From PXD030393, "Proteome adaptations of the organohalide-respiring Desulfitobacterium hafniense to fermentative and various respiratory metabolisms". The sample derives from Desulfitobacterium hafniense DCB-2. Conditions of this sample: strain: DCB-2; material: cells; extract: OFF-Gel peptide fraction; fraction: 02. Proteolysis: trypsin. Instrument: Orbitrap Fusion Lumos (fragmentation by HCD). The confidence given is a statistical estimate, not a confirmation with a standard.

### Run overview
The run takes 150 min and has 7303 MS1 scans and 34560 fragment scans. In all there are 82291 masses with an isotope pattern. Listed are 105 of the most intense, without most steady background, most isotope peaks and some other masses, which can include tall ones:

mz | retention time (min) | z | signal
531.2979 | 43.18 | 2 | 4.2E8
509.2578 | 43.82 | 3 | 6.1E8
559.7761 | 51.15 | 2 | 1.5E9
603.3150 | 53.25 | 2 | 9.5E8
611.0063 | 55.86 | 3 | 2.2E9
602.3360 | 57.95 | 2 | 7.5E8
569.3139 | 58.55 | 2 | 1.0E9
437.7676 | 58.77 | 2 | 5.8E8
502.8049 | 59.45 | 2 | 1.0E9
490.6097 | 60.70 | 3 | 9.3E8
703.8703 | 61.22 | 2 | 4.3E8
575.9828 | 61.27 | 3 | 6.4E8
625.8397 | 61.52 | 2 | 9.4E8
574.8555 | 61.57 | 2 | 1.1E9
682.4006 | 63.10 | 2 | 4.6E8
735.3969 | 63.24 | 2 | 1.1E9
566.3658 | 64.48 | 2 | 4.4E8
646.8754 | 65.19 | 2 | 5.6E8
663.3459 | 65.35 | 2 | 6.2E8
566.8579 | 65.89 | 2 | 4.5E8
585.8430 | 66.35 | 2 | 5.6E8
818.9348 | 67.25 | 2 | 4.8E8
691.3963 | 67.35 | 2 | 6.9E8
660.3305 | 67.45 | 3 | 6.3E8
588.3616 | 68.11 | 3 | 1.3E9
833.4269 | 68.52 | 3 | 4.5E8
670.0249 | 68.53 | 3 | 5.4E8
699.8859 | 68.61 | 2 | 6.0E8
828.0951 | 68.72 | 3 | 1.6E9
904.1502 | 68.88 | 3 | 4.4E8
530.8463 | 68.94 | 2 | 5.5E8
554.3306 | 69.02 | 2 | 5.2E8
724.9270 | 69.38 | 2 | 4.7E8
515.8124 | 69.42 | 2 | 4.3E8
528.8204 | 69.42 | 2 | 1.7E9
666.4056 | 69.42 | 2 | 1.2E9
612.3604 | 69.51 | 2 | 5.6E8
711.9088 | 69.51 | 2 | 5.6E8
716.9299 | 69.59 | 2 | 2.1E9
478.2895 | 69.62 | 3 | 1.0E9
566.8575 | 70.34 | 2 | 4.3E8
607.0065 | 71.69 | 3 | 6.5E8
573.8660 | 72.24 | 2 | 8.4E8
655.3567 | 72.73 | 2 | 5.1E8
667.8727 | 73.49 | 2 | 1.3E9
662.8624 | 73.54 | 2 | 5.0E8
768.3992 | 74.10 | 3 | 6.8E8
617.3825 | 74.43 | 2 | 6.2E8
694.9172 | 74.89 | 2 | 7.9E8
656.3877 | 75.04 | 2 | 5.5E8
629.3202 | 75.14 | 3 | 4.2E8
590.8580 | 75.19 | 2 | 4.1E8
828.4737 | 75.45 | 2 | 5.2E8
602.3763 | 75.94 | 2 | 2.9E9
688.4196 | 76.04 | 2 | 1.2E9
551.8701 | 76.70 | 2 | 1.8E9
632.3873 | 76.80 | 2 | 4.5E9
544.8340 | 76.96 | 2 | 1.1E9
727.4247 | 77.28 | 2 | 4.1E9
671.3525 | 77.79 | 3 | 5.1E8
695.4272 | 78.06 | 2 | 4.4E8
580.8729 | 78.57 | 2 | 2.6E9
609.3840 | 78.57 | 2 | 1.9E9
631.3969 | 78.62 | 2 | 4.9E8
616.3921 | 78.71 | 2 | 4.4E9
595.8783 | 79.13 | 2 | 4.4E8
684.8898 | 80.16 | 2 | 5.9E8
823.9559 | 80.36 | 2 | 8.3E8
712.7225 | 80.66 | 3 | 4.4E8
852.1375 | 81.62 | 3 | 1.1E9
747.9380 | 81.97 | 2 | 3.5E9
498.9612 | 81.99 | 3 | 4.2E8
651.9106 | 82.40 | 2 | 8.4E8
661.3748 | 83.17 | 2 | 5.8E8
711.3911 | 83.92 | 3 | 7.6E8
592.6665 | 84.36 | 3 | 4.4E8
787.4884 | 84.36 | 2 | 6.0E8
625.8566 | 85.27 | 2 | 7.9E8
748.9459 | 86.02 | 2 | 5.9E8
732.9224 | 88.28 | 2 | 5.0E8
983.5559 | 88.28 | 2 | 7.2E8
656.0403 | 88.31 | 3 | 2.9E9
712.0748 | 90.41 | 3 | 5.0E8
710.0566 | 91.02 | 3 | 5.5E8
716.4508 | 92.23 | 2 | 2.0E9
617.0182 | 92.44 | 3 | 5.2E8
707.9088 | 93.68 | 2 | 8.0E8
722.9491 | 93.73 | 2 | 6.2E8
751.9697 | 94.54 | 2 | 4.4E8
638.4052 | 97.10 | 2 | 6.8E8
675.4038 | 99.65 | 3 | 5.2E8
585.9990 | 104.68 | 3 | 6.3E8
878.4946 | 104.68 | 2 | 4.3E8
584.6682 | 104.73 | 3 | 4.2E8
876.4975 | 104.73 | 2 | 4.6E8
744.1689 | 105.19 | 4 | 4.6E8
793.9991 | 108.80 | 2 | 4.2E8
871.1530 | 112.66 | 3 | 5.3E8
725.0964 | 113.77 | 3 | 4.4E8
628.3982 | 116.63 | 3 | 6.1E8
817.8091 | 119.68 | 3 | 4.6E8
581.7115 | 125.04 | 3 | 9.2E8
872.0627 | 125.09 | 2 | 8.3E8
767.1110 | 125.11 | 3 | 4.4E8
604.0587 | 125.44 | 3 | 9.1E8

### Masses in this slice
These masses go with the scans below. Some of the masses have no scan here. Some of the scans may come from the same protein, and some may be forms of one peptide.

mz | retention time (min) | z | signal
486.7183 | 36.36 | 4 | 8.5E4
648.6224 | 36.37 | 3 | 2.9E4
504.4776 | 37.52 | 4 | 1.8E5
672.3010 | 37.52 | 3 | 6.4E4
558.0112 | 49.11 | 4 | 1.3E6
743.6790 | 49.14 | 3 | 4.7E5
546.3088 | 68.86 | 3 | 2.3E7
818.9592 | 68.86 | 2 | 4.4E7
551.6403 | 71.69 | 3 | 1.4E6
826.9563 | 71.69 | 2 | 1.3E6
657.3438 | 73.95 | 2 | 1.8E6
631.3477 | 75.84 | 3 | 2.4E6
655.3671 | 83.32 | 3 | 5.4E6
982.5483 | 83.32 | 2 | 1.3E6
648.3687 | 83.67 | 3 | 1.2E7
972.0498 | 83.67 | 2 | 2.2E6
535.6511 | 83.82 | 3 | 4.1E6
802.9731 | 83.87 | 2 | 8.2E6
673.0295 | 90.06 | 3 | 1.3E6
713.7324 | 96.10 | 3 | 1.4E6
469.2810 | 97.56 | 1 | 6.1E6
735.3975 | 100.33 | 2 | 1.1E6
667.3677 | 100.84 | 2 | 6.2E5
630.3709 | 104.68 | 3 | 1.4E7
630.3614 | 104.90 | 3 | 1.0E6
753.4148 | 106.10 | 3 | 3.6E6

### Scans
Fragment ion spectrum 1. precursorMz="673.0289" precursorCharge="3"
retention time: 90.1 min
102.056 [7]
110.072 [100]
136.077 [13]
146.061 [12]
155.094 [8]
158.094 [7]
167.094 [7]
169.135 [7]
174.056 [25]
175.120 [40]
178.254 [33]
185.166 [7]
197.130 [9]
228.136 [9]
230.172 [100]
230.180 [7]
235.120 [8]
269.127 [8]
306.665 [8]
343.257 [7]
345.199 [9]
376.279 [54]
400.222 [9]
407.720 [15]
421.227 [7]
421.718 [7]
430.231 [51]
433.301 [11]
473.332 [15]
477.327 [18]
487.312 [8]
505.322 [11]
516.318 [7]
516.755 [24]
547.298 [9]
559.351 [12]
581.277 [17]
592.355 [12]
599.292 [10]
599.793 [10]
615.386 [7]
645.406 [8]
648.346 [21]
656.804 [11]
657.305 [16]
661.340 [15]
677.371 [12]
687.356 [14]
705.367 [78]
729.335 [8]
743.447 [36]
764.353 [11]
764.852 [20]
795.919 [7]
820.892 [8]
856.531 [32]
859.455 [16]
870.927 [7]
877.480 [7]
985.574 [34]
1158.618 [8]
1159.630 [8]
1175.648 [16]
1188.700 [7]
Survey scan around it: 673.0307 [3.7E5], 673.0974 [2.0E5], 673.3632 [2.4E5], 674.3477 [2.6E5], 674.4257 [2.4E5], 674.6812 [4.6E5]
Fragment annotation: {"y1": 175.120, "y4": 516.318, "y5": 615.386, "y7": 743.447, "y8": 856.531, "y9": 985.574, "y10": 1175.648, "b1": 345.199, "b3": 547.298, "b4": 648.346, "b5": 705.367, "b6(2+)": 421.718, "b7(2+)": 516.755, "b8(2+)": 581.277, "y1-NH3": 158.094, "y3-NH3": 400.222, "y10-NH3": 1158.618, "b5-H2O": 687.356, "a5": 677.371, "int. AGV": 228.136, "imm. E": 102.056, "imm. H": 110.072, "intact tag": 230.172, "y10-NH3 M+1": 1159.630}
Plausible peptides:
1. (tmt)-DTTTGHW(kyn)EIAGVVLER (confidence 90%)
From: Phosphopentomutase (deoB, B8FPN5)

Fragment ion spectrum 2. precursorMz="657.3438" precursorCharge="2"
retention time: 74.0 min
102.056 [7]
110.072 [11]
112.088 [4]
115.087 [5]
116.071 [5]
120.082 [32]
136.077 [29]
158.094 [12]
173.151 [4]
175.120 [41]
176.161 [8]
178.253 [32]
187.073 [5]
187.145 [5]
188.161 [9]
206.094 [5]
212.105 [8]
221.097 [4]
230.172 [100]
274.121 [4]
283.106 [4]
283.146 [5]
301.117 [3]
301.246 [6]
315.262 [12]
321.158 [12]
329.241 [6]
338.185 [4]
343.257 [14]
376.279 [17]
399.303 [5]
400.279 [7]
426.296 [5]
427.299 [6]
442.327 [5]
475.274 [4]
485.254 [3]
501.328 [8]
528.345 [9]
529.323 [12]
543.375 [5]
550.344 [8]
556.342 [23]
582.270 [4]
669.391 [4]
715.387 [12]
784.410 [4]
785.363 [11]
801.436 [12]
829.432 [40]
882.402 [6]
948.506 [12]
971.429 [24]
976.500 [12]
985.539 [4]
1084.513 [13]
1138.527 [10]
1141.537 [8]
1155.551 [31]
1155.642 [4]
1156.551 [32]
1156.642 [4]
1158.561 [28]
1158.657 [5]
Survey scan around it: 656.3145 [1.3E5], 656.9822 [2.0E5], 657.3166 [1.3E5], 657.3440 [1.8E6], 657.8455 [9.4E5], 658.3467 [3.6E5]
Fragment annotation: {"y1": 175.120, "y2": 338.185, "y3": 485.254, "y6": 785.363, "y8": 971.429, "b1": 343.257, "b2": 400.279, "b3": 529.323, "b5": 715.387, "b6": 829.432, "b7": 976.500, "y1-NH3": 158.094, "y2-NH3": 321.158, "y4-NH3": 582.270, "a1": 315.262, "a3": 501.328, "a6": 801.436, "a7": 948.506, "int. EGN-H2O": 283.106, "int. EGN": 301.117, "imm. E": 102.056, "imm. R-NH3": 112.088, "imm. F": 120.082, "imm. Y": 136.077, "intact tag": 230.172}
Plausible peptides:
1. (tmt)-LGEEGNFYR (confidence 99%)
From: Phosphopentomutase (deoB, B8FPN5)

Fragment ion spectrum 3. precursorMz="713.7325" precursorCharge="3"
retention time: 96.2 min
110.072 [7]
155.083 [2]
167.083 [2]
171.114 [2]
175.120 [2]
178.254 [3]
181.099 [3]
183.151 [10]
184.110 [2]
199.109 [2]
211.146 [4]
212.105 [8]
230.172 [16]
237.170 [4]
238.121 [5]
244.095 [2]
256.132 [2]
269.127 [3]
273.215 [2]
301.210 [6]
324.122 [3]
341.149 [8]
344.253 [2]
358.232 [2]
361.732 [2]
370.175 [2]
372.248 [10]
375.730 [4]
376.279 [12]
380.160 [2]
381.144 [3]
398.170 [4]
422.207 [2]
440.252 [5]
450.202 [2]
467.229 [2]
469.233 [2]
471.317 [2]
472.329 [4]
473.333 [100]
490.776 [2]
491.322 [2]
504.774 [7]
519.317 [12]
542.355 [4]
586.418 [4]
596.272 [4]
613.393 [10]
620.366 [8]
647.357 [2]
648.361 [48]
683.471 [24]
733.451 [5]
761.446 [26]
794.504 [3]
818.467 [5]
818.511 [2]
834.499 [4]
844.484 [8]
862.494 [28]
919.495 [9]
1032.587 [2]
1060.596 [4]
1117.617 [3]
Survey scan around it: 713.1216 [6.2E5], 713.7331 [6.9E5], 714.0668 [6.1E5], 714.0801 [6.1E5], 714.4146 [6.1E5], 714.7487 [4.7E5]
Fragment annotation: {"y1": 175.120, "y7": 919.495, "y8": 1032.587, "b1": 358.232, "b2": 471.317, "b3": 542.355, "b4": 613.393, "b5(2+)": 375.730, "b6(2+)": 440.252, "b7(2+)": 504.774, "imm. H": 110.072, "intact tag": 230.172}
Plausible peptides:
1. (tmt)-QIAAHEEVIPLEELYR (confidence 90%)
From: Phosphopentomutase (deoB, B8FPN5)

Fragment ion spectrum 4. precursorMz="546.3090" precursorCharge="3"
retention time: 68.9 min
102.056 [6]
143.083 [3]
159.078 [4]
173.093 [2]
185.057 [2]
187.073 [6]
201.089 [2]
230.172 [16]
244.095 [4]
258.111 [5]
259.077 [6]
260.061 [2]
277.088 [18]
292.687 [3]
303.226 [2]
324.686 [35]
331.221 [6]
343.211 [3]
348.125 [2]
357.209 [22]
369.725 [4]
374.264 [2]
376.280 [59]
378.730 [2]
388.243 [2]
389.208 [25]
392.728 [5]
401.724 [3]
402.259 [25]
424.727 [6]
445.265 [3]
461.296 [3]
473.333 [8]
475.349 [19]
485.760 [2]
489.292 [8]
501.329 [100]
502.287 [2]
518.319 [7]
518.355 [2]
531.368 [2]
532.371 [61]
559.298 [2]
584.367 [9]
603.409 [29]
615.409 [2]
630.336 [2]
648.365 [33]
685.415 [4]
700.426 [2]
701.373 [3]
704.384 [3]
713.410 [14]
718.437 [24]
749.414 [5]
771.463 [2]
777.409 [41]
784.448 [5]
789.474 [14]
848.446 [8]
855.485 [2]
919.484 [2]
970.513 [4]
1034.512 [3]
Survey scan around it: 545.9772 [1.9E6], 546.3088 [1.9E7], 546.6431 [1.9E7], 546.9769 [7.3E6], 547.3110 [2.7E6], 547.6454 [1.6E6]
Fragment annotation: {"y1": 376.280, "y2": 475.349, "y3": 532.371, "y4": 603.409, "y5": 718.437, "y6": 789.474, "b1": 331.221, "b2": 402.259, "b3": 501.329, "b4": 648.365, "b5": 777.409, "b6": 848.446, "b7": 919.484, "b8": 1034.512, "y5-H2O": 700.426, "y6-H2O": 771.463, "b4-CH4SO": 584.367, "b5-CH4SO": 713.410, "b6-CH4SO": 784.448, "b7-CH4SO": 855.485, "b8-CH4SO": 970.513, "a1": 303.226, "a2": 374.264, "a3": 473.333, "a5": 749.414, "int. AA": 143.083, "int. AD-CO": 159.078, "int. EA-CO": 173.093, "int. AD": 187.073, "int. EA": 201.089, "int. DAG": 244.095, "int. AAD": 258.111, "int. M(ox)E-H2O": 259.077, "int. M(ox)E": 277.088, "int. M(ox)EA": 348.125, "imm. E": 102.056, "intact tag": 230.172}
Plausible peptides:
1. (tmt)-TAVM(ox)EAADAGVK(tmt) (confidence 99%)
From: CoA-binding domain protein (Dhaf_3087, B8G049)

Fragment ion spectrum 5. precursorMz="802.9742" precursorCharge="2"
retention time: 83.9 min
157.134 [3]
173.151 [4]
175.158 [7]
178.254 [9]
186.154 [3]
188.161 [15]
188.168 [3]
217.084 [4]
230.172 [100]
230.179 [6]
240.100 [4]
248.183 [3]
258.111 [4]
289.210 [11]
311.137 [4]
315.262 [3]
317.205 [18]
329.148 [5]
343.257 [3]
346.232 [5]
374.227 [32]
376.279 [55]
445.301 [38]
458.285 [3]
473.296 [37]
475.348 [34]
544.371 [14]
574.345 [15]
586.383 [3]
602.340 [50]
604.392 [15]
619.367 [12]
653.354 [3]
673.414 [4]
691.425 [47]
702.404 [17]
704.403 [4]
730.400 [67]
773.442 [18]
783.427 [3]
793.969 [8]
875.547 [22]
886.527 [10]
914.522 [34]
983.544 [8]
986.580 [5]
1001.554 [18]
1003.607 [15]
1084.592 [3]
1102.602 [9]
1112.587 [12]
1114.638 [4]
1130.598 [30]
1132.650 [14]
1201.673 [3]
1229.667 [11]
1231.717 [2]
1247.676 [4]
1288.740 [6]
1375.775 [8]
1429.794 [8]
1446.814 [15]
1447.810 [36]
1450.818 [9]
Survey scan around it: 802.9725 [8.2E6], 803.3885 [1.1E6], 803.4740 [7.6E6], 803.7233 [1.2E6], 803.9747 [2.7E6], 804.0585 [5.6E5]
Fragment annotation: {"y1": 376.279, "y2": 475.348, "y3": 604.392, "y4": 691.425, "y6": 875.547, "y7": 1003.607, "y8": 1132.650, "y9": 1231.717, "y10": 1288.740, "b1": 317.205, "b2": 374.227, "b3": 473.296, "b4": 602.340, "b5": 730.400, "b7": 914.522, "b8": 1001.554, "b9": 1130.598, "b10": 1229.667, "y3-H2O": 586.383, "y4-H2O": 673.414, "y7-NH3": 986.580, "y8-H2O": 1114.638, "b6-H2O": 783.427, "b8-H2O": 983.544, "b9-H2O": 1112.587, "a1": 289.210, "a2": 346.232, "a3": 445.301, "a4": 574.345, "a5": 702.404, "a7": 886.527, "a9": 1102.602, "a10": 1201.673, "parent-H2O(2+)": 793.969, "int. SE": 217.084, "int. EQ-H2O": 240.100, "int. EQ": 258.111, "int. EQA-H2O": 311.137, "int. EQA": 329.148, "intact tag": 230.172}
Plausible peptides:
1. (tmt)-SGVEQAISEVK(tmt) (confidence 99%)
From: Methyl-accepting chemotaxis sensory transducer with Cache sensor (Dhaf_3478, B8FQ35)

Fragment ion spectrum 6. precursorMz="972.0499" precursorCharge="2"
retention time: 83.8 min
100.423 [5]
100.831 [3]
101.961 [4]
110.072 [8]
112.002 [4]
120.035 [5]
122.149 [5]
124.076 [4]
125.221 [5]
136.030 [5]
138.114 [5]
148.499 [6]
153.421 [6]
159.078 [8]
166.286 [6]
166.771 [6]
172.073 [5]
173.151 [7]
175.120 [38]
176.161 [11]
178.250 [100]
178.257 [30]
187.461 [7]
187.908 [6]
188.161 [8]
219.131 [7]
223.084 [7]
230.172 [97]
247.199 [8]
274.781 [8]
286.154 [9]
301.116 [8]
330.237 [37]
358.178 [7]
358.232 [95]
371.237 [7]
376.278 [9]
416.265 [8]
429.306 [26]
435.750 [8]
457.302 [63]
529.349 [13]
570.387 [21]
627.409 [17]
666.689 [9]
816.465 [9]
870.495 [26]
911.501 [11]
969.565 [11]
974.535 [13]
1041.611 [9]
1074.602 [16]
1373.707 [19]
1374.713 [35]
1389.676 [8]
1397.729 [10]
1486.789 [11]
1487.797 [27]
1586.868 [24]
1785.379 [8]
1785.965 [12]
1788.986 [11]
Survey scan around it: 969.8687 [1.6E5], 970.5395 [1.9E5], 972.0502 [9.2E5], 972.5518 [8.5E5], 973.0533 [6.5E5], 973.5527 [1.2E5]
Fragment annotation: {"y1": 175.120, "y3": 416.265, "y4": 529.349, "y7": 816.465, "y9": 974.535, "y13": 1373.707, "y14": 1486.789, "b1": 358.232, "b2": 457.302, "b3": 570.387, "b4": 627.409, "b6": 870.495, "b7": 969.565, "y2-NH3": 286.154, "b12-NH3": 1397.729, "a1": 330.237, "a2": 429.306, "int. AS": 159.078, "int. GN": 172.073, "int. GNE": 301.116, "intact tag": 230.172}
Plausible peptides:
1. (tmt)-QVIGNEVASGTEIIQR (confidence 99%)
From: Phosphopentomutase (deoB, B8FPN5)

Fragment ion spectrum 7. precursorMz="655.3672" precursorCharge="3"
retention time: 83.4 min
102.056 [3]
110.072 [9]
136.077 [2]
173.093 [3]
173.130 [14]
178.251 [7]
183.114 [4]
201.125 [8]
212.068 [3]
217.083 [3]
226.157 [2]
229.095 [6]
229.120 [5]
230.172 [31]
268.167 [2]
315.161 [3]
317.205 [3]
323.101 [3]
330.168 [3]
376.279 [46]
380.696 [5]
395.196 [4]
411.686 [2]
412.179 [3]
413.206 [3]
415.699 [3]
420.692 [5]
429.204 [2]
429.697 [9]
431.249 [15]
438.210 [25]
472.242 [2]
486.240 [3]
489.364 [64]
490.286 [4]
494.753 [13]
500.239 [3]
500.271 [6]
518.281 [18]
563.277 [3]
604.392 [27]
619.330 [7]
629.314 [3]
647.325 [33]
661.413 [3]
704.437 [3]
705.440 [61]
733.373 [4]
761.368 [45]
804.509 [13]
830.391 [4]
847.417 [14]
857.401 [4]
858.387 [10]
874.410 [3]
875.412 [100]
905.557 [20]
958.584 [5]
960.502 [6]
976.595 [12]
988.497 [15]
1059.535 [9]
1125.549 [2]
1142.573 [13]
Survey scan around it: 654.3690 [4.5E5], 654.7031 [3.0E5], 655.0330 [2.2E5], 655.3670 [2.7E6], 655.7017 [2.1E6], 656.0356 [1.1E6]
Fragment annotation: {"y1": 376.279, "y2": 489.364, "y3": 604.392, "y4": 705.440, "y5": 804.509, "y6": 905.557, "y7": 976.595, "b1": 317.205, "b2": 431.249, "b3": 518.281, "b4": 647.325, "b5": 761.368, "b6": 875.412, "b7": 988.497, "b8": 1059.535, "y7-H2O": 958.584, "b3-H2O": 500.271, "b4-H2O": 629.314, "b6-H2O": 857.401, "b6-NH3": 858.387, "b9-H2O": 1142.573, "a3": 490.286, "a4": 619.330, "a5": 733.373, "a6": 847.417, "a7": 960.502, "int. AT": 173.093, "int. TV-CO": 173.130, "int. TV-H2O": 183.114, "int. TV": 201.125, "int. SE": 217.083, "int. NN": 229.095, "int. DL": 229.120, "int. TDL": 330.168, "imm. E": 102.056, "intact tag": 230.172}
Plausible peptides:
1. (tmt)-SNSENNLATVTDLK(tmt) (confidence 99%)
From: Methyl-accepting chemotaxis sensory transducer with Cache sensor (Dhaf_3478, B8FQ35)

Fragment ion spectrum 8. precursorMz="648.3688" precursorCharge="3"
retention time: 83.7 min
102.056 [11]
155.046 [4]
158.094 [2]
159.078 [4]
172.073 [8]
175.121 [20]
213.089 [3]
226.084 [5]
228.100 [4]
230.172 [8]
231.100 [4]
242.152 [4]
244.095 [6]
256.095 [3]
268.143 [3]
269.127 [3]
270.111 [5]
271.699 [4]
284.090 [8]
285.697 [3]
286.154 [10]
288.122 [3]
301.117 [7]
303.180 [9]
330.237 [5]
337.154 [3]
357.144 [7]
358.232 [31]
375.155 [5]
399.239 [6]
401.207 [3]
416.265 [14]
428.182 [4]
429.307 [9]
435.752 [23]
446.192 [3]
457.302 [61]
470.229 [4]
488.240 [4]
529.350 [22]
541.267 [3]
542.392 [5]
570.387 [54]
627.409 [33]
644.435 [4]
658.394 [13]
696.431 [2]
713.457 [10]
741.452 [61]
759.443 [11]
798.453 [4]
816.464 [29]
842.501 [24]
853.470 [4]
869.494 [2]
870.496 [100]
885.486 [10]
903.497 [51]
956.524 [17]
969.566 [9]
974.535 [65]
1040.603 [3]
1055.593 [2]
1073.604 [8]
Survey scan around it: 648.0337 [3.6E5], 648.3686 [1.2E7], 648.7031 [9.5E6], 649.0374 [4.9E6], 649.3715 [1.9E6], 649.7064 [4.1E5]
The same neutral mass as scan 6, at another charge and at about the same time. The peaks in common include scan 6's b4, b6, b7, y1, y3, y4, y7 and y9.
Fragment annotation: {"y1": 175.121, "y2": 303.180, "y3": 416.265, "y4": 529.350, "y5": 658.394, "y6": 759.443, "y7": 816.464, "y8": 903.497, "y9": 974.535, "y10": 1073.604, "b1": 358.232, "b2": 457.302, "b3": 570.387, "b4": 627.409, "b5": 741.452, "b6": 870.496, "b7": 969.566, "b8": 1040.603, "y1-NH3": 158.094, "y2-NH3": 286.154, "y3-NH3": 399.239, "y7-H2O": 798.453, "y8-H2O": 885.486, "y9-H2O": 956.524, "y10-H2O": 1055.593, "b6-NH3": 853.470, "a1": 330.237, "a2": 429.307, "a3": 542.392, "a5": 713.457, "a6": 842.501, "int. AS": 159.078, "int. GN": 172.073, "int. TE-H2O": 213.089, "int. NE-H2O": 226.084, "int. TE": 231.100, "int. IQ": 242.152, "int. NE": 244.095, "int. GTE-H2O": 270.111, "int. GTE": 288.122, "int. GNE": 301.117, "int. SGTE": 375.155, "int. GTEI": 401.207, "imm. E": 102.056, "intact tag": 230.172}
Plausible peptides:
1. (tmt)-QVIGNEVASGTEIIQR (confidence 99%)
From: Phosphopentomutase (deoB, B8FPN5)

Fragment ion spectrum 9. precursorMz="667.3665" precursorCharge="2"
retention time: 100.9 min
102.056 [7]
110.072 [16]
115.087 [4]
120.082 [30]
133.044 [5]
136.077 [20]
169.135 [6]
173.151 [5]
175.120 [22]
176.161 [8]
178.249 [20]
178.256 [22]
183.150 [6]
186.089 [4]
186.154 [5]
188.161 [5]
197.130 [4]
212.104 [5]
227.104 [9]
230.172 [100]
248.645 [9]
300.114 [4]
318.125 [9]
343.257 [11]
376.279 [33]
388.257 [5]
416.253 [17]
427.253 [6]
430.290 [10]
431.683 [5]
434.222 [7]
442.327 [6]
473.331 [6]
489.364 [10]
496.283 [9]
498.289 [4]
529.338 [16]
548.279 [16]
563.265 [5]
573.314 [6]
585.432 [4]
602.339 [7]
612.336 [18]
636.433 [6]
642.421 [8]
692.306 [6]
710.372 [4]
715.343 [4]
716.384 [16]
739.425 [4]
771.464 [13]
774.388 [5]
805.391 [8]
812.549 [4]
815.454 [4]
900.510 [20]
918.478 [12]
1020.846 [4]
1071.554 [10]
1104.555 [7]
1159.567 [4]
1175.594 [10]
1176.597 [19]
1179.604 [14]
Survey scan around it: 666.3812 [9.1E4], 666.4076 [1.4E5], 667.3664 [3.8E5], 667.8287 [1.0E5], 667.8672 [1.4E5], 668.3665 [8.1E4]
Fragment annotation: {"y1": 175.120, "y3": 434.222, "y4": 563.265, "y5": 692.306, "y6": 805.391, "y7": 918.478, "b1": 416.253, "b2": 529.338, "b3": 642.421, "b4": 771.464, "b5": 900.510, "y2-NH3": 318.125, "a1": 388.257, "imm. E": 102.056, "imm. C(cam)": 133.044, "intact tag": 230.172}
Plausible peptides:
1. (tmt)-WLLEEVC(cam)R (confidence 99%)
From: Diguanylate cyclase/phosphodiesterase with PAS/PAC sensor(S) (Dhaf_4544, B8FWP7)

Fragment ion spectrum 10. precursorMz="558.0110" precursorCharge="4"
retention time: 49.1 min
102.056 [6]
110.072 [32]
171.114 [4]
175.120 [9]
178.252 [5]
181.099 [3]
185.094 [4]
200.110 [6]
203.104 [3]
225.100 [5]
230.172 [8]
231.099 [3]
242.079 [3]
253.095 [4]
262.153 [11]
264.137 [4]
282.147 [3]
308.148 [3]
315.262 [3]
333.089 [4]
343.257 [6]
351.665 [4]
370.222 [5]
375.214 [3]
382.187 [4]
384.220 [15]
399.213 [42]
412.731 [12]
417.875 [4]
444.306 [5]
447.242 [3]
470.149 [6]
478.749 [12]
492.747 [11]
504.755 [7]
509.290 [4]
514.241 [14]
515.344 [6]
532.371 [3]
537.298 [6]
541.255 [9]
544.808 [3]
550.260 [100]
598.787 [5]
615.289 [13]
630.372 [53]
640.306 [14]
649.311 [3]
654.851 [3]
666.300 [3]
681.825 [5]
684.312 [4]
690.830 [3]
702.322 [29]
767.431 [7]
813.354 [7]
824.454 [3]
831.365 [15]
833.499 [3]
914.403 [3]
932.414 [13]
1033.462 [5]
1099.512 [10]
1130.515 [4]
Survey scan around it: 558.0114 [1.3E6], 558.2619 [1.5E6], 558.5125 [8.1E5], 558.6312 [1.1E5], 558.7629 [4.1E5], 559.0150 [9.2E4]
Fragment annotation: {"y1": 175.120, "y2": 262.153, "y3": 399.213, "y3(2+)": 200.110, "y4": 514.241, "y5": 615.289, "y5(2+)": 308.148, "y6": 702.322, "y6(2+)": 351.665, "y7": 831.365, "y8": 932.414, "y9": 1033.462, "y10": 1130.515, "b1": 343.257, "b2": 444.306, "b3": 515.344, "b4": 630.372, "b5": 767.431, "b5(2+)": 384.220, "b6": 824.454, "b6(2+)": 412.731, "b7(2+)": 492.747, "b8": 1099.512, "b8(2+)": 550.260, "b9(2+)": 598.787, "b10(2+)": 649.311, "y3-NH3": 382.187, "y6-H2O": 684.312, "y7-H2O": 813.354, "y8-H2O": 914.403, "b5-H2O(2+)": 375.214, "b8-H2O(2+)": 541.255, "b10-H2O(2+)": 640.306, "b11-H2O(2+)": 690.830, "a1": 315.262, "int. TT-H2O": 185.094, "int. TT": 203.104, "int. HS": 225.100, "int. TE": 231.099, "int. DH": 253.095, "int. GC(cam)D": 333.089, "int. DHGC(cam)": 470.149, "imm. E": 102.056, "imm. H": 110.072, "intact tag": 230.172}
Plausible peptides:
1. (tmt)-ITADHGC(cam)DPTTESTDHSR (confidence 99%)
From: Phosphopentomutase (deoB, B8FPN5)

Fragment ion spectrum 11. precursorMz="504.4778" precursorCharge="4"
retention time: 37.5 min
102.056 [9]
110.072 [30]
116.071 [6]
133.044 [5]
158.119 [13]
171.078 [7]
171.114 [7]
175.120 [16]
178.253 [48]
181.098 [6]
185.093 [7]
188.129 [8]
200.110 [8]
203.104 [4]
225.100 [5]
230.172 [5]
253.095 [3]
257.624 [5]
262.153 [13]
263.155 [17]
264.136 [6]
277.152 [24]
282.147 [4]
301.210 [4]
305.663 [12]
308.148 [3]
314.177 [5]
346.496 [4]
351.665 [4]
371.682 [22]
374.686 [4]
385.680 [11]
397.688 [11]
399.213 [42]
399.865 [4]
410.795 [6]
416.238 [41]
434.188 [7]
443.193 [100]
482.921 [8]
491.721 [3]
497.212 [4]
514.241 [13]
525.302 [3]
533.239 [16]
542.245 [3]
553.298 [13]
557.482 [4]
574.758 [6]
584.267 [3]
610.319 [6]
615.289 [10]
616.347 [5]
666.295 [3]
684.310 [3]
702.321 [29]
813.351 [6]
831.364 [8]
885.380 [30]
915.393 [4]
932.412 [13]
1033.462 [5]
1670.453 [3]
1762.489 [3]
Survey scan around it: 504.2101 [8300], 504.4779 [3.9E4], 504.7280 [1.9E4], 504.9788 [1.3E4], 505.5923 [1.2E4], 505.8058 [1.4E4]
Relative to scan 10, this peptide measures about 214.13 Da lighter. The peaks in common include scan 10's y4, y5, y5(2+), y6, y6(2+), y7, y8 and y9. Shifted by that mass, divided by the ion's charge: that scan's b3 to 301.210 (b1 here), b4 to 416.238 (b2 here), b5 to 553.298 (b3 here), b5(2+) to 277.152 (b3(2+) here), b6 to 610.319 (b4 here).
Fragment annotation: {"y1": 175.120, "y2": 262.153, "y3": 399.213, "y3(2+)": 200.110, "y4": 514.241, "y4(2+)": 257.624, "y5": 615.289, "y5(2+)": 308.148, "y6": 702.321, "y6(2+)": 351.665, "y7": 831.364, "y8": 932.412, "y9": 1033.462, "b1": 301.210, "b2": 416.238, "b3": 553.298, "b3(2+)": 277.152, "b4": 610.319, "b4(2+)": 305.663, "b5(2+)": 385.680, "b6": 885.380, "b6(2+)": 443.193, "b7(2+)": 491.721, "b8(2+)": 542.245, "y4-NH3": 497.212, "y6-H2O": 684.310, "y7-H2O": 813.351, "y8-NH3": 915.393, "b6-H2O(2+)": 434.188, "b8-H2O(2+)": 533.239, "a3": 525.302, "int. TT-H2O": 185.093, "int. TT": 203.104, "int. HS": 225.100, "int. DH": 253.095, "imm. E": 102.056, "imm. H": 110.072, "imm. C(cam)": 133.044, "intact tag": 230.172}
Plausible peptides:
1. (tmt)-ADHGC(cam)DPTTESTDHSR (confidence 99%)
From: Phosphopentomutase (deoB, B8FPN5)

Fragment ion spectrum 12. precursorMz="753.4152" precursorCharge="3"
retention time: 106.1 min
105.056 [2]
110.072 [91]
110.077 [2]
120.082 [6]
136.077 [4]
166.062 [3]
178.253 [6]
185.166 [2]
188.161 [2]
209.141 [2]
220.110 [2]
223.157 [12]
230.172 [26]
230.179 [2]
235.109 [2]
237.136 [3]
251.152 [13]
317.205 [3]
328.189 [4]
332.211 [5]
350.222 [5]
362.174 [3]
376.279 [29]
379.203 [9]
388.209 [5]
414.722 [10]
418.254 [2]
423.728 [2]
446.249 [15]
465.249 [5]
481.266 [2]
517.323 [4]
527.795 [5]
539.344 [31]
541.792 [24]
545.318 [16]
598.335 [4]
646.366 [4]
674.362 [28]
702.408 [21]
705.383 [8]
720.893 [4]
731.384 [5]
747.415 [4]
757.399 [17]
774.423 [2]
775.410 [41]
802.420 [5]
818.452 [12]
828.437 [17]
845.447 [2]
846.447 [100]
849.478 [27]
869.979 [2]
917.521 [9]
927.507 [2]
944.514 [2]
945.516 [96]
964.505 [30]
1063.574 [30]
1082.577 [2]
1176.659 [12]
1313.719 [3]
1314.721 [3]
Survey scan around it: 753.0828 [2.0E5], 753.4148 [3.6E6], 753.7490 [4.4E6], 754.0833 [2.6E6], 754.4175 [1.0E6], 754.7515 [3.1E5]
Fragment annotation: {"y1": 376.279, "y2": 539.344, "y3": 702.408, "y4": 849.478, "y5": 964.505, "y6": 1063.574, "y7": 1176.659, "y8": 1313.719, "b1": 317.205, "b2": 446.249, "b3": 545.318, "b4": 674.362, "b5": 775.410, "b6": 846.447, "b7": 945.516, "b8": 1082.577, "b8(2+)": 541.792, "b9(2+)": 598.335, "b11(2+)": 705.383, "b5-H2O": 757.399, "b6-H2O": 828.437, "b7-H2O": 927.507, "a2": 418.254, "a3": 517.323, "a4": 646.366, "a6": 818.452, "a7": 917.521, "parent-H2O(3+)": 747.415, "int. VH-CO": 209.141, "int. HL-CO": 223.157, "int. VH": 237.136, "int. HL": 251.152, "int. LVD": 328.189, "int. VHL": 350.222, "int. VDF": 362.174, "int. HLVD": 465.249, "imm. H": 110.072, "imm. F": 120.082, "imm. Y": 136.077, "intact tag": 230.172, "y8 M+1": 1314.721}
Plausible peptides:
1. (tmt)-SEVETAVHLVDFYYK(tmt) (confidence 99%)
From: Methyl-accepting chemotaxis sensory transducer with Cache sensor (Dhaf_3478, B8FQ35)

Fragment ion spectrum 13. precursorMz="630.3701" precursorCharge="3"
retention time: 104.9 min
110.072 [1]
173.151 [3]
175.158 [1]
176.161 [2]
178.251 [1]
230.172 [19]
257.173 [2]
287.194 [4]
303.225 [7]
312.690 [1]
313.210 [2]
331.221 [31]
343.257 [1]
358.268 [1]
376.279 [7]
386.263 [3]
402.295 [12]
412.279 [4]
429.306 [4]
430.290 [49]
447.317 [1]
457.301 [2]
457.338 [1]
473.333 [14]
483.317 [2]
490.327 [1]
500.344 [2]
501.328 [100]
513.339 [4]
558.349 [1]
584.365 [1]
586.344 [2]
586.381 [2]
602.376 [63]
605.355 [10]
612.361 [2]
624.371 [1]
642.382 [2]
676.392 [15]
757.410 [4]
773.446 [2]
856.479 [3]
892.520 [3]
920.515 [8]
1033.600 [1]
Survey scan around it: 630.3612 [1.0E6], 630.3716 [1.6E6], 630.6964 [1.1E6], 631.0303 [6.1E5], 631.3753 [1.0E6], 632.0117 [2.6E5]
Fragment annotation: {"y1": 376.279, "y2": 513.339, "y2(2+)": 257.173, "y3": 642.382, "y4": 757.410, "y5": 856.479, "b1": 343.257, "b2": 490.327, "b3": 605.355, "b4": 676.392, "b5": 773.446, "b6": 920.515, "b7": 1033.600, "y1-H2O": 358.268, "y3-H2O": 624.371, "y3-H2O(2+)": 312.690, "a6": 892.520, "imm. H": 110.072, "intact tag": 230.172}
Plausible peptides:
1. (tmt)-LFDAPFIVDEHK(tmt) (confidence 90%)
From: Diguanylate cyclase/phosphodiesterase with PAS/PAC sensor(S) (Dhaf_4544, B8FWP7)

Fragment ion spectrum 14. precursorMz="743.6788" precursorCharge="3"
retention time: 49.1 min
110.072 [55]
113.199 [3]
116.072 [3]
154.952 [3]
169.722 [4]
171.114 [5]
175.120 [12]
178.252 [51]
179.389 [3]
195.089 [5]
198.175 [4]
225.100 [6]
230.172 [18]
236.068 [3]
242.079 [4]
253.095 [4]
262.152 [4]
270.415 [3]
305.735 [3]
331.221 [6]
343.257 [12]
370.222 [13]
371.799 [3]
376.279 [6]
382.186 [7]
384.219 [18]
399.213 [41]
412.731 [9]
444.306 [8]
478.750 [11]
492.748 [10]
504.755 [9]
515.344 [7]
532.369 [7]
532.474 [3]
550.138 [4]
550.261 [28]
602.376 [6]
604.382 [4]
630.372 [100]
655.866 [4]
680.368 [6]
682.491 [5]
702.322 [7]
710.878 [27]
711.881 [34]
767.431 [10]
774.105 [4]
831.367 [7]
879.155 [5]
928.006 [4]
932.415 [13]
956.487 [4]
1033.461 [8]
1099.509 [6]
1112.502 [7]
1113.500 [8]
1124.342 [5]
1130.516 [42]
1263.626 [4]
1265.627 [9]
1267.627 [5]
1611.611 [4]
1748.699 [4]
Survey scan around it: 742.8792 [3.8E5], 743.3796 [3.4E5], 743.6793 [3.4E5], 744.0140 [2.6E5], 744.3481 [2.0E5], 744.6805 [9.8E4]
Same neutral mass as scan 10, at another charge and at about the same time. The peaks in common include that scan's y1, y2, y3, y6, y7, y8, y9 and y10.
Fragment annotation: {"y1": 175.120, "y2": 262.152, "y3": 399.213, "y6": 702.322, "y7": 831.367, "y8": 932.415, "y9": 1033.461, "y10": 1130.516, "b1": 343.257, "b2": 444.306, "b3": 515.344, "b4": 630.372, "b5": 767.431, "b5(2+)": 384.219, "b6(2+)": 412.731, "b7(2+)": 492.748, "b8": 1099.509, "b8(2+)": 550.261, "y3-NH3": 382.186, "y10-H2O": 1112.502, "y10-NH3": 1113.500, "a4": 602.376, "int. HG": 195.089, "int. HS": 225.100, "int. DH": 253.095, "imm. H": 110.072, "intact tag": 230.172}
Plausible peptides:
1. (tmt)-ITADHGC(cam)DPTTESTDHSR (confidence 99%)
From: Phosphopentomutase (deoB, B8FPN5)

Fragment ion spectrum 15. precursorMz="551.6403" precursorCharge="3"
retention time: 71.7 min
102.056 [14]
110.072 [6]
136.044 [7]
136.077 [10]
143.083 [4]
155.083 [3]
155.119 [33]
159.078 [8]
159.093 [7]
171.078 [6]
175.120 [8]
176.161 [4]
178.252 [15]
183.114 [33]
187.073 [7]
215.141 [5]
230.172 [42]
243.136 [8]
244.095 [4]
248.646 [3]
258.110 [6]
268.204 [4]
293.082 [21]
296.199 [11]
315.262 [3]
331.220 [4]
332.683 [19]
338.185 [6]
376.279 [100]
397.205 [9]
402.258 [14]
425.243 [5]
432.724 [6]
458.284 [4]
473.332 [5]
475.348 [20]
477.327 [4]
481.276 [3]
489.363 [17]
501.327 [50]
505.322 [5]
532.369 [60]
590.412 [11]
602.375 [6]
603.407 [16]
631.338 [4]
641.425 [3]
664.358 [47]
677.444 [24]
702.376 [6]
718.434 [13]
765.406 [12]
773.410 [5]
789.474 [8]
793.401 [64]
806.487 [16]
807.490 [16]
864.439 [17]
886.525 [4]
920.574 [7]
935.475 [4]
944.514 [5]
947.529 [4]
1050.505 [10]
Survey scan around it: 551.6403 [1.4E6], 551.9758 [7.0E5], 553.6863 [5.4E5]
Compared with scan 4, this peptide measures about 15.99 Da heavier. Shared peaks include scan 4's b2, b3, y1, y2, y3, y4, y5 and y6. Moved by the same mass: that scan's b4 to 664.358, b5 to 793.401, b6 to 864.439, b7 to 935.475, b8 to 1050.505.
Fragment annotation: {"y1": 376.279, "y2": 475.348, "y3": 532.369, "y4": 603.407, "y5": 718.434, "y6": 789.474, "b1": 331.220, "b2": 402.258, "b3": 501.327, "b4": 664.358, "b5": 793.401, "b6": 864.439, "b7": 935.475, "b8": 1050.505, "a3": 473.332, "a5": 765.406, "int. AA": 143.083, "int. AD-CO": 159.078, "int. AD": 187.073, "int. DAG": 244.095, "int. AAD": 258.110, "int. M(diox)E": 293.082, "imm. E": 102.056, "intact tag": 230.172}
Plausible peptides:
1. (tmt)-TAVM(diox)EAADAGVK(tmt) (confidence 90%)
From: CoA-binding domain protein (Dhaf_3087, B8G049)

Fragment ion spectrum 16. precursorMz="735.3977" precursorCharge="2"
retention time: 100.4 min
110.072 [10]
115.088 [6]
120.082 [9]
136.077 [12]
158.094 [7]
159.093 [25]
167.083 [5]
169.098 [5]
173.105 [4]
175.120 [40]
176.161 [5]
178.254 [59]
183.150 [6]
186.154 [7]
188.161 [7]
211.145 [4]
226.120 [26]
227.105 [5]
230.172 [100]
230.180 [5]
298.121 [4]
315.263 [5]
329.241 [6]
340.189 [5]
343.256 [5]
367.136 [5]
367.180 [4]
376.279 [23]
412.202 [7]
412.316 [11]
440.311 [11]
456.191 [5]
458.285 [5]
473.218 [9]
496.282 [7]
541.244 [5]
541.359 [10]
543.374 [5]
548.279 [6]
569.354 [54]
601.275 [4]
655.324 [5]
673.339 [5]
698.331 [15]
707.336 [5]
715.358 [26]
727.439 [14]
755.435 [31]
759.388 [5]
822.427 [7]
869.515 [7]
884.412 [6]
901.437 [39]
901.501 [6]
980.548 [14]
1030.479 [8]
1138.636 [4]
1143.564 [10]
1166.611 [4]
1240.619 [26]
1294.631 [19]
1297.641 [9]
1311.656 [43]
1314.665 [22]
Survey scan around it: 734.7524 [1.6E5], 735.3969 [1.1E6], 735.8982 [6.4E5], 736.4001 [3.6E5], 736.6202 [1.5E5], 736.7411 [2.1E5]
Fragment annotation: {"y1": 175.120, "y5": 715.358, "y6": 901.437, "y7": 1030.479, "y8": 1143.564, "b2": 440.311, "b3": 569.354, "b4": 755.435, "b6": 980.548, "y1-NH3": 158.094, "y3-NH3": 473.218, "y4-NH3": 601.275, "y5-NH3": 698.331, "y6-NH3": 884.412, "a2": 412.316, "a3": 541.359, "a4": 727.439, "int. WPQ": 412.202, "int. EWPQ": 541.244, "imm. W": 159.093, "intact tag": 230.172}
Plausible peptides:
1. (tmt)-PLEWPQWER (confidence 99%)
From: Metalloenzyme domain protein (Dhaf_0228, B8G0M7)

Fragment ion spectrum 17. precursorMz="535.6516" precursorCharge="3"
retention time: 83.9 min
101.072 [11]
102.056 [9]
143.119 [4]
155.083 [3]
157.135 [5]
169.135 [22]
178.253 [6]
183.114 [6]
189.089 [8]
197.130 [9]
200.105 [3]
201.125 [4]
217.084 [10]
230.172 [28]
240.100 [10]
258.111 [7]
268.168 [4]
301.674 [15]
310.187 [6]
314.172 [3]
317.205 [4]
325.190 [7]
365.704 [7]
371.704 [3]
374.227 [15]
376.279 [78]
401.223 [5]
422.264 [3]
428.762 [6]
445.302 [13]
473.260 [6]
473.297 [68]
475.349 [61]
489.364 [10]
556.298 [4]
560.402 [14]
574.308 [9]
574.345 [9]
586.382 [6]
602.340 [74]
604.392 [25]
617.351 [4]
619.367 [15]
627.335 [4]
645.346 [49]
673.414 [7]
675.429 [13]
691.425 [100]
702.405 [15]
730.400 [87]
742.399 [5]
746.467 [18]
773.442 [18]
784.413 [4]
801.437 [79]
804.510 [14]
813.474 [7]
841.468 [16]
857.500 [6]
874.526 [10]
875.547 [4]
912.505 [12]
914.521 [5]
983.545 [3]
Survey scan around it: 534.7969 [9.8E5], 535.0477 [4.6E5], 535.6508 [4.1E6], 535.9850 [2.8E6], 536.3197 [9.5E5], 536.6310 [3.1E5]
The same neutral mass as scan 5, at another charge and at about the same time. Recurring here: scan 5's b4, b5, b7, y1, y2, y3, y4 and y6.
Fragment annotation: {"y1": 376.279, "y2": 475.349, "y3": 604.392, "y4": 691.425, "y5": 804.510, "y6": 875.547, "b1": 317.205, "b2": 374.227, "b3": 473.297, "b4": 602.340, "b5": 730.400, "b6": 801.437, "b7": 914.521, "y3-H2O": 586.382, "y4-H2O": 673.414, "b6-NH3": 784.413, "b8-H2O": 983.545, "a3": 445.302, "a4": 574.345, "a5": 702.405, "a6": 773.442, "int. IS-H2O": 183.114, "int. SE-CO": 189.089, "int. QA": 200.105, "int. IS": 201.125, "int. SE": 217.084, "int. EQ-H2O": 240.100, "int. EQ": 258.111, "imm. Q": 101.072, "imm. E": 102.056, "intact tag": 230.172}
Plausible peptides:
1. (tmt)-SGVEQAISEVK(tmt) (confidence 99%)
From: Methyl-accepting chemotaxis sensory transducer with Cache sensor (Dhaf_3478, B8FQ35)

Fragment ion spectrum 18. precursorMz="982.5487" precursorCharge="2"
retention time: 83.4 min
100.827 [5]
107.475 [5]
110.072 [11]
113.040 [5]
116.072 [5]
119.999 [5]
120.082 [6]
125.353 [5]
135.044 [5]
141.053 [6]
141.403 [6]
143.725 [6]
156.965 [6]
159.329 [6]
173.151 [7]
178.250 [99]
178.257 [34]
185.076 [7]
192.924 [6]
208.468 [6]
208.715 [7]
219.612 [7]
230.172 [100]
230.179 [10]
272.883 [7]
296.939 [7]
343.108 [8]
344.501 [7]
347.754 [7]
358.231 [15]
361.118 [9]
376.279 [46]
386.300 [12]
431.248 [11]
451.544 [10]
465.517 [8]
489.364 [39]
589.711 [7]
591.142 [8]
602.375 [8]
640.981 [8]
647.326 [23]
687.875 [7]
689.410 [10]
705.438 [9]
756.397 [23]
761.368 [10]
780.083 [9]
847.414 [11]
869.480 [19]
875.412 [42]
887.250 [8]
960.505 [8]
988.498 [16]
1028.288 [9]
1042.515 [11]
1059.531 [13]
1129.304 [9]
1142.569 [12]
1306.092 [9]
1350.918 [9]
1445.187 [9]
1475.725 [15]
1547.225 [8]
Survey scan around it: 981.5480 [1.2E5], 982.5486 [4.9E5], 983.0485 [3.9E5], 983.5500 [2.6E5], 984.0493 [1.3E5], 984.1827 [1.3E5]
The same neutral mass as scan 7, at another charge and at about the same time. Shared peaks include scan 7's b4, b5, b6, b7, b8, y1, y2 and y4.
Fragment annotation: {"y1": 376.279, "y2": 489.364, "y4": 705.438, "b2": 431.248, "b4": 647.326, "b5": 761.368, "b6": 875.412, "b7": 988.498, "b8": 1059.531, "b12": 1475.725, "b8-NH3": 1042.515, "b9-H2O": 1142.569, "a6": 847.414, "a7": 960.505, "intact tag": 230.172}
Plausible peptides:
1. (tmt)-SNSENNLATVTDLK(tmt) (confidence 99%)
From: Methyl-accepting chemotaxis sensory transducer with Cache sensor (Dhaf_3478, B8FQ35)

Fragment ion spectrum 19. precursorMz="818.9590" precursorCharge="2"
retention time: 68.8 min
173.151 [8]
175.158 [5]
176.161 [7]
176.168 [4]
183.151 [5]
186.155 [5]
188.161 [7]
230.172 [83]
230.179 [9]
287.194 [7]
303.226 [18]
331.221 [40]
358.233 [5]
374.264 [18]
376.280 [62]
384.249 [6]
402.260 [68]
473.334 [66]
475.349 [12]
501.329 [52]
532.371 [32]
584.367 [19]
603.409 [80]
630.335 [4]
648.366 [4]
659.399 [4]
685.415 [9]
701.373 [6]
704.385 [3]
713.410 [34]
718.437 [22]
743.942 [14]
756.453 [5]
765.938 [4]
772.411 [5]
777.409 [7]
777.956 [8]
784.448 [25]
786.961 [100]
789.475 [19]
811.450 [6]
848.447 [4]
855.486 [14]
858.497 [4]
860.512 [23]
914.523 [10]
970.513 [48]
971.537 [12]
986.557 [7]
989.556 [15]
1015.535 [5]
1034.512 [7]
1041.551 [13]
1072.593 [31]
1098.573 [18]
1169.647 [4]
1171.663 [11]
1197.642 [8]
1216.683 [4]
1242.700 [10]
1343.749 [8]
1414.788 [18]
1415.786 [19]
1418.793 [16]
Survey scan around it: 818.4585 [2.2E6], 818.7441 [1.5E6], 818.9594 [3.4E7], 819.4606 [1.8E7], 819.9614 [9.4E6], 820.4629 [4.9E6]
Same neutral mass as scan 4, in a different charge state and at about the same time. Shared peaks include scan 4's b6, b8, y1, y2, y3, y4, y5 and y6.
Fragment annotation: {"y1": 376.280, "y2": 475.349, "y3": 532.371, "y4": 603.409, "y5": 718.437, "y6": 789.475, "y7": 860.512, "y8": 989.556, "b1": 331.221, "b2": 402.260, "b3": 501.329, "b4": 648.366, "b5": 777.409, "b6": 848.447, "b8": 1034.512, "y8-H2O": 971.537, "y9-CH4SO": 1072.593, "y10-CH4SO": 1171.663, "y11-CH4SO": 1242.700, "b2-H2O": 384.249, "b4-CH4SO": 584.367, "b5-CH4SO": 713.410, "b6-CH4SO": 784.448, "b7-CH4SO": 855.486, "b8-CH4SO": 970.513, "b9-CH4SO": 1041.551, "b10-CH4SO": 1098.573, "b11-CH4SO": 1197.642, "a1": 303.226, "a2": 374.264, "a3": 473.334, "parent-CH4SO(2+)": 786.961, "intact tag": 230.172}
Plausible peptides:
1. (tmt)-TAVM(ox)EAADAGVK(tmt) (confidence 99%)
From: CoA-binding domain protein (Dhaf_3087, B8G049)

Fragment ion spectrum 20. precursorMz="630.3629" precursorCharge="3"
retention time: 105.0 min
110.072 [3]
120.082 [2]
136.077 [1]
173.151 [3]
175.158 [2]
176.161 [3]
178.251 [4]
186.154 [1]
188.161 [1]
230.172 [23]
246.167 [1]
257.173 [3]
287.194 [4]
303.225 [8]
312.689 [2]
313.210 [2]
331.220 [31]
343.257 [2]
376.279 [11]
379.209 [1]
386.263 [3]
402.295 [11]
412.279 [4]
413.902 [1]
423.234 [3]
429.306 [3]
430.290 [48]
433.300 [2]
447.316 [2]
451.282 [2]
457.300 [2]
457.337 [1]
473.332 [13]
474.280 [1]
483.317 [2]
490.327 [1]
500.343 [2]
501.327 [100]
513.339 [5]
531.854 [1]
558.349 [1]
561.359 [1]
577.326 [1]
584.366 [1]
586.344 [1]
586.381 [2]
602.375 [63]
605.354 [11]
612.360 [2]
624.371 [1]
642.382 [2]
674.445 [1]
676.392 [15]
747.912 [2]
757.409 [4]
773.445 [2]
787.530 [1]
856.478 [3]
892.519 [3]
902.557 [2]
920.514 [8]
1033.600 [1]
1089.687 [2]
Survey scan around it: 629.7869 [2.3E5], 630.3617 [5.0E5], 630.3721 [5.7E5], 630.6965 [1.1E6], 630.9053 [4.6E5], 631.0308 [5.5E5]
The same precursor as scan 13 and at about the same time. Recurring here: that scan's b6, b7, y1, y2, y2(2+), y3, y4 and y5.
Fragment annotation: {"y1": 376.279, "y2": 513.339, "y2(2+)": 257.173, "y3": 642.382, "y4": 757.409, "y4(2+)": 379.209, "y5": 856.478, "b1": 343.257, "b2": 490.327, "b3": 605.354, "b4": 676.392, "b5": 773.445, "b6": 920.514, "b7": 1033.600, "y3-H2O": 624.371, "y3-H2O(2+)": 312.689, "a6": 892.519, "imm. H": 110.072, "imm. F": 120.082, "intact tag": 230.172}
Plausible peptides:
1. (tmt)-LFDAPFIVDEHK(tmt) (confidence 99%)
From: Diguanylate cyclase/phosphodiesterase with PAS/PAC sensor(S) (Dhaf_4544, B8FWP7)

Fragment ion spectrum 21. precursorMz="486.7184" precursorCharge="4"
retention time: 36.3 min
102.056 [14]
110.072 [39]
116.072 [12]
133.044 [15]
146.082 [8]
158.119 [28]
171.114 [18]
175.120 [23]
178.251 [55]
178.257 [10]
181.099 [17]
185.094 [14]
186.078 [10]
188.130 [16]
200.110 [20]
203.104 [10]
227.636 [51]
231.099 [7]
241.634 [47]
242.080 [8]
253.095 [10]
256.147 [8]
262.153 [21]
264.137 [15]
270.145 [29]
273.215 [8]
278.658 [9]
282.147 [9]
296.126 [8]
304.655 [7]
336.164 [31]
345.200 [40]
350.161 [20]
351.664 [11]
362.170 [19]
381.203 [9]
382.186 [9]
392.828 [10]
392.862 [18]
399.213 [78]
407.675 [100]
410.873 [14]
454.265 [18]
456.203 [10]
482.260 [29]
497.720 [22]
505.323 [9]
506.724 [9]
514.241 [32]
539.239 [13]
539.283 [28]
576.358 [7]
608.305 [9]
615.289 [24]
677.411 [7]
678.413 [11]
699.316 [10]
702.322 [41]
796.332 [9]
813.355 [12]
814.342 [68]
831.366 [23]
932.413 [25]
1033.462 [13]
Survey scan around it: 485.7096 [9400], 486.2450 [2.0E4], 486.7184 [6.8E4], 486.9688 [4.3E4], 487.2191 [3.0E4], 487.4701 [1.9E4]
Compared with scan 11, the neutral mass is about 71.04 Da lighter. Shared peaks include that scan's y3(2+), y4, y5, y6, y6(2+), y7, y8 and y9. Shifted by that mass, divided by the ion's charge: that scan's b2 to 345.200 (b1 here), b3 to 482.260 (b2 here), b3(2+) to 241.634 (b2(2+) here), b4 to 539.283 (b3 here), b4(2+) to 270.145 (b3(2+) here).
Fragment annotation: {"y1": 175.120, "y2": 262.153, "y3": 399.213, "y3(2+)": 200.110, "y4": 514.241, "y5": 615.289, "y6": 702.322, "y6(2+)": 351.664, "y7": 831.366, "y8": 932.413, "y9": 1033.462, "b1": 345.200, "b2": 482.260, "b2(2+)": 241.634, "b3": 539.283, "b3(2+)": 270.145, "b4": 699.316, "b4(2+)": 350.161, "b5": 814.342, "b5(2+)": 407.675, "b6(2+)": 456.203, "b7(2+)": 506.724, "y3-H2O": 381.203, "y3-NH3": 382.186, "y7-H2O": 813.355, "b5-H2O": 796.332, "b7-H2O(2+)": 497.720, "a2": 454.265, "int. TT-H2O": 185.094, "int. TT": 203.104, "int. TE": 231.099, "int. DH": 253.095, "imm. E": 102.056, "imm. H": 110.072, "imm. C(cam)": 133.044}
Plausible peptides:
1. (tmt)-DHGC(cam)DPTTESTDHSR (confidence 99%)
From: Phosphopentomutase (deoB, B8FPN5)

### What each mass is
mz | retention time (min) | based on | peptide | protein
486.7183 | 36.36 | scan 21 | (tmt)-DHGC(cam)DPTTESTDHSR | deoB
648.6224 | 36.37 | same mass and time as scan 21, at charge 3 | (tmt)-DHGC(cam)DPTTESTDHSR | deoB
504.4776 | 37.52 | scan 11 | (tmt)-ADHGC(cam)DPTTESTDHSR | deoB
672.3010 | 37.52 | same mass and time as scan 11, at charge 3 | (tmt)-ADHGC(cam)DPTTESTDHSR | deoB
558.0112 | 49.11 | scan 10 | (tmt)-ITADHGC(cam)DPTTESTDHSR | deoB
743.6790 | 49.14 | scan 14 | (tmt)-ITADHGC(cam)DPTTESTDHSR | deoB
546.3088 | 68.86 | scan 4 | (tmt)-TAVM(ox)EAADAGVK(tmt) | CoA-binding domain protein (B8G049)
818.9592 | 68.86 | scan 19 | (tmt)-TAVM(ox)EAADAGVK(tmt) | CoA-binding domain protein (B8G049)
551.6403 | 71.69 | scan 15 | (tmt)-TAVM(diox)EAADAGVK(tmt) | CoA-binding domain protein (B8G049)
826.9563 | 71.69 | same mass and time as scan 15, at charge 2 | (tmt)-TAVM(diox)EAADAGVK(tmt) | CoA-binding domain protein (B8G049)
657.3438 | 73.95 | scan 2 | (tmt)-LGEEGNFYR | deoB
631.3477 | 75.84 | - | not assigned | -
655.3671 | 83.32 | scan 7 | (tmt)-SNSENNLATVTDLK(tmt) | Methyl-accepting chemotaxis sensory transducer with Cache sensor (B8FQ35)
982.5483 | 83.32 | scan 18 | (tmt)-SNSENNLATVTDLK(tmt) | Methyl-accepting chemotaxis sensory transducer with Cache sensor (B8FQ35)
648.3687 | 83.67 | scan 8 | (tmt)-QVIGNEVASGTEIIQR | deoB
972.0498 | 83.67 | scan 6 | (tmt)-QVIGNEVASGTEIIQR | deoB
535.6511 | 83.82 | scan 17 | (tmt)-SGVEQAISEVK(tmt) | Methyl-accepting chemotaxis sensory transducer with Cache sensor (B8FQ35)
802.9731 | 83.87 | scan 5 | (tmt)-SGVEQAISEVK(tmt) | Methyl-accepting chemotaxis sensory transducer with Cache sensor (B8FQ35)
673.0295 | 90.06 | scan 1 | (tmt)-DTTTGHW(kyn)EIAGVVLER | deoB
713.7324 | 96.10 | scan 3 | (tmt)-QIAAHEEVIPLEELYR | deoB
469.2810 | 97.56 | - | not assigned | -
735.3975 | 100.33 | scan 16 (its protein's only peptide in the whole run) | (tmt)-PLEWPQWER | Metalloenzyme domain protein (B8G0M7) (rests on one peptide)
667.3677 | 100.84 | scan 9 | (tmt)-WLLEEVC(cam)R | Diguanylate cyclase/phosphodiesterase with PAS/PAC sensor(S) (B8FWP7)
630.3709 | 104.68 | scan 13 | (tmt)-LFDAPFIVDEHK(tmt) | Diguanylate cyclase/phosphodiesterase with PAS/PAC sensor(S) (B8FWP7)
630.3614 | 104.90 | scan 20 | (tmt)-LFDAPFIVDEHK(tmt) | Diguanylate cyclase/phosphodiesterase with PAS/PAC sensor(S) (B8FWP7)
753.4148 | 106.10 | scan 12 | (tmt)-SEVETAVHLVDFYYK(tmt) | Methyl-accepting chemotaxis sensory transducer with Cache sensor (B8FQ35)

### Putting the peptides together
- Scans 1, 2, 3, 6, 8, 10, 11, 14 and 21: 7 peptides of Phosphopentomutase (deoB, B8FPN5). These scans cover residues 81-96, 120-135, 157-172, 196-204 and 320-337 of its 388 residues.
- Scans 5, 7, 12, 17 and 18: 3 peptides of Methyl-accepting chemotaxis sensory transducer with Cache sensor (Dhaf_3478, B8FQ35). These scans cover residues 56-70, 394-404 and 573-586 of its 594 residues.
- Scans 9, 13 and 20: 2 peptides of Diguanylate cyclase/phosphodiesterase with PAS/PAC sensor(S) (Dhaf_4544, B8FWP7). These scans cover residues 264-275 and 399-406 of its 596 residues.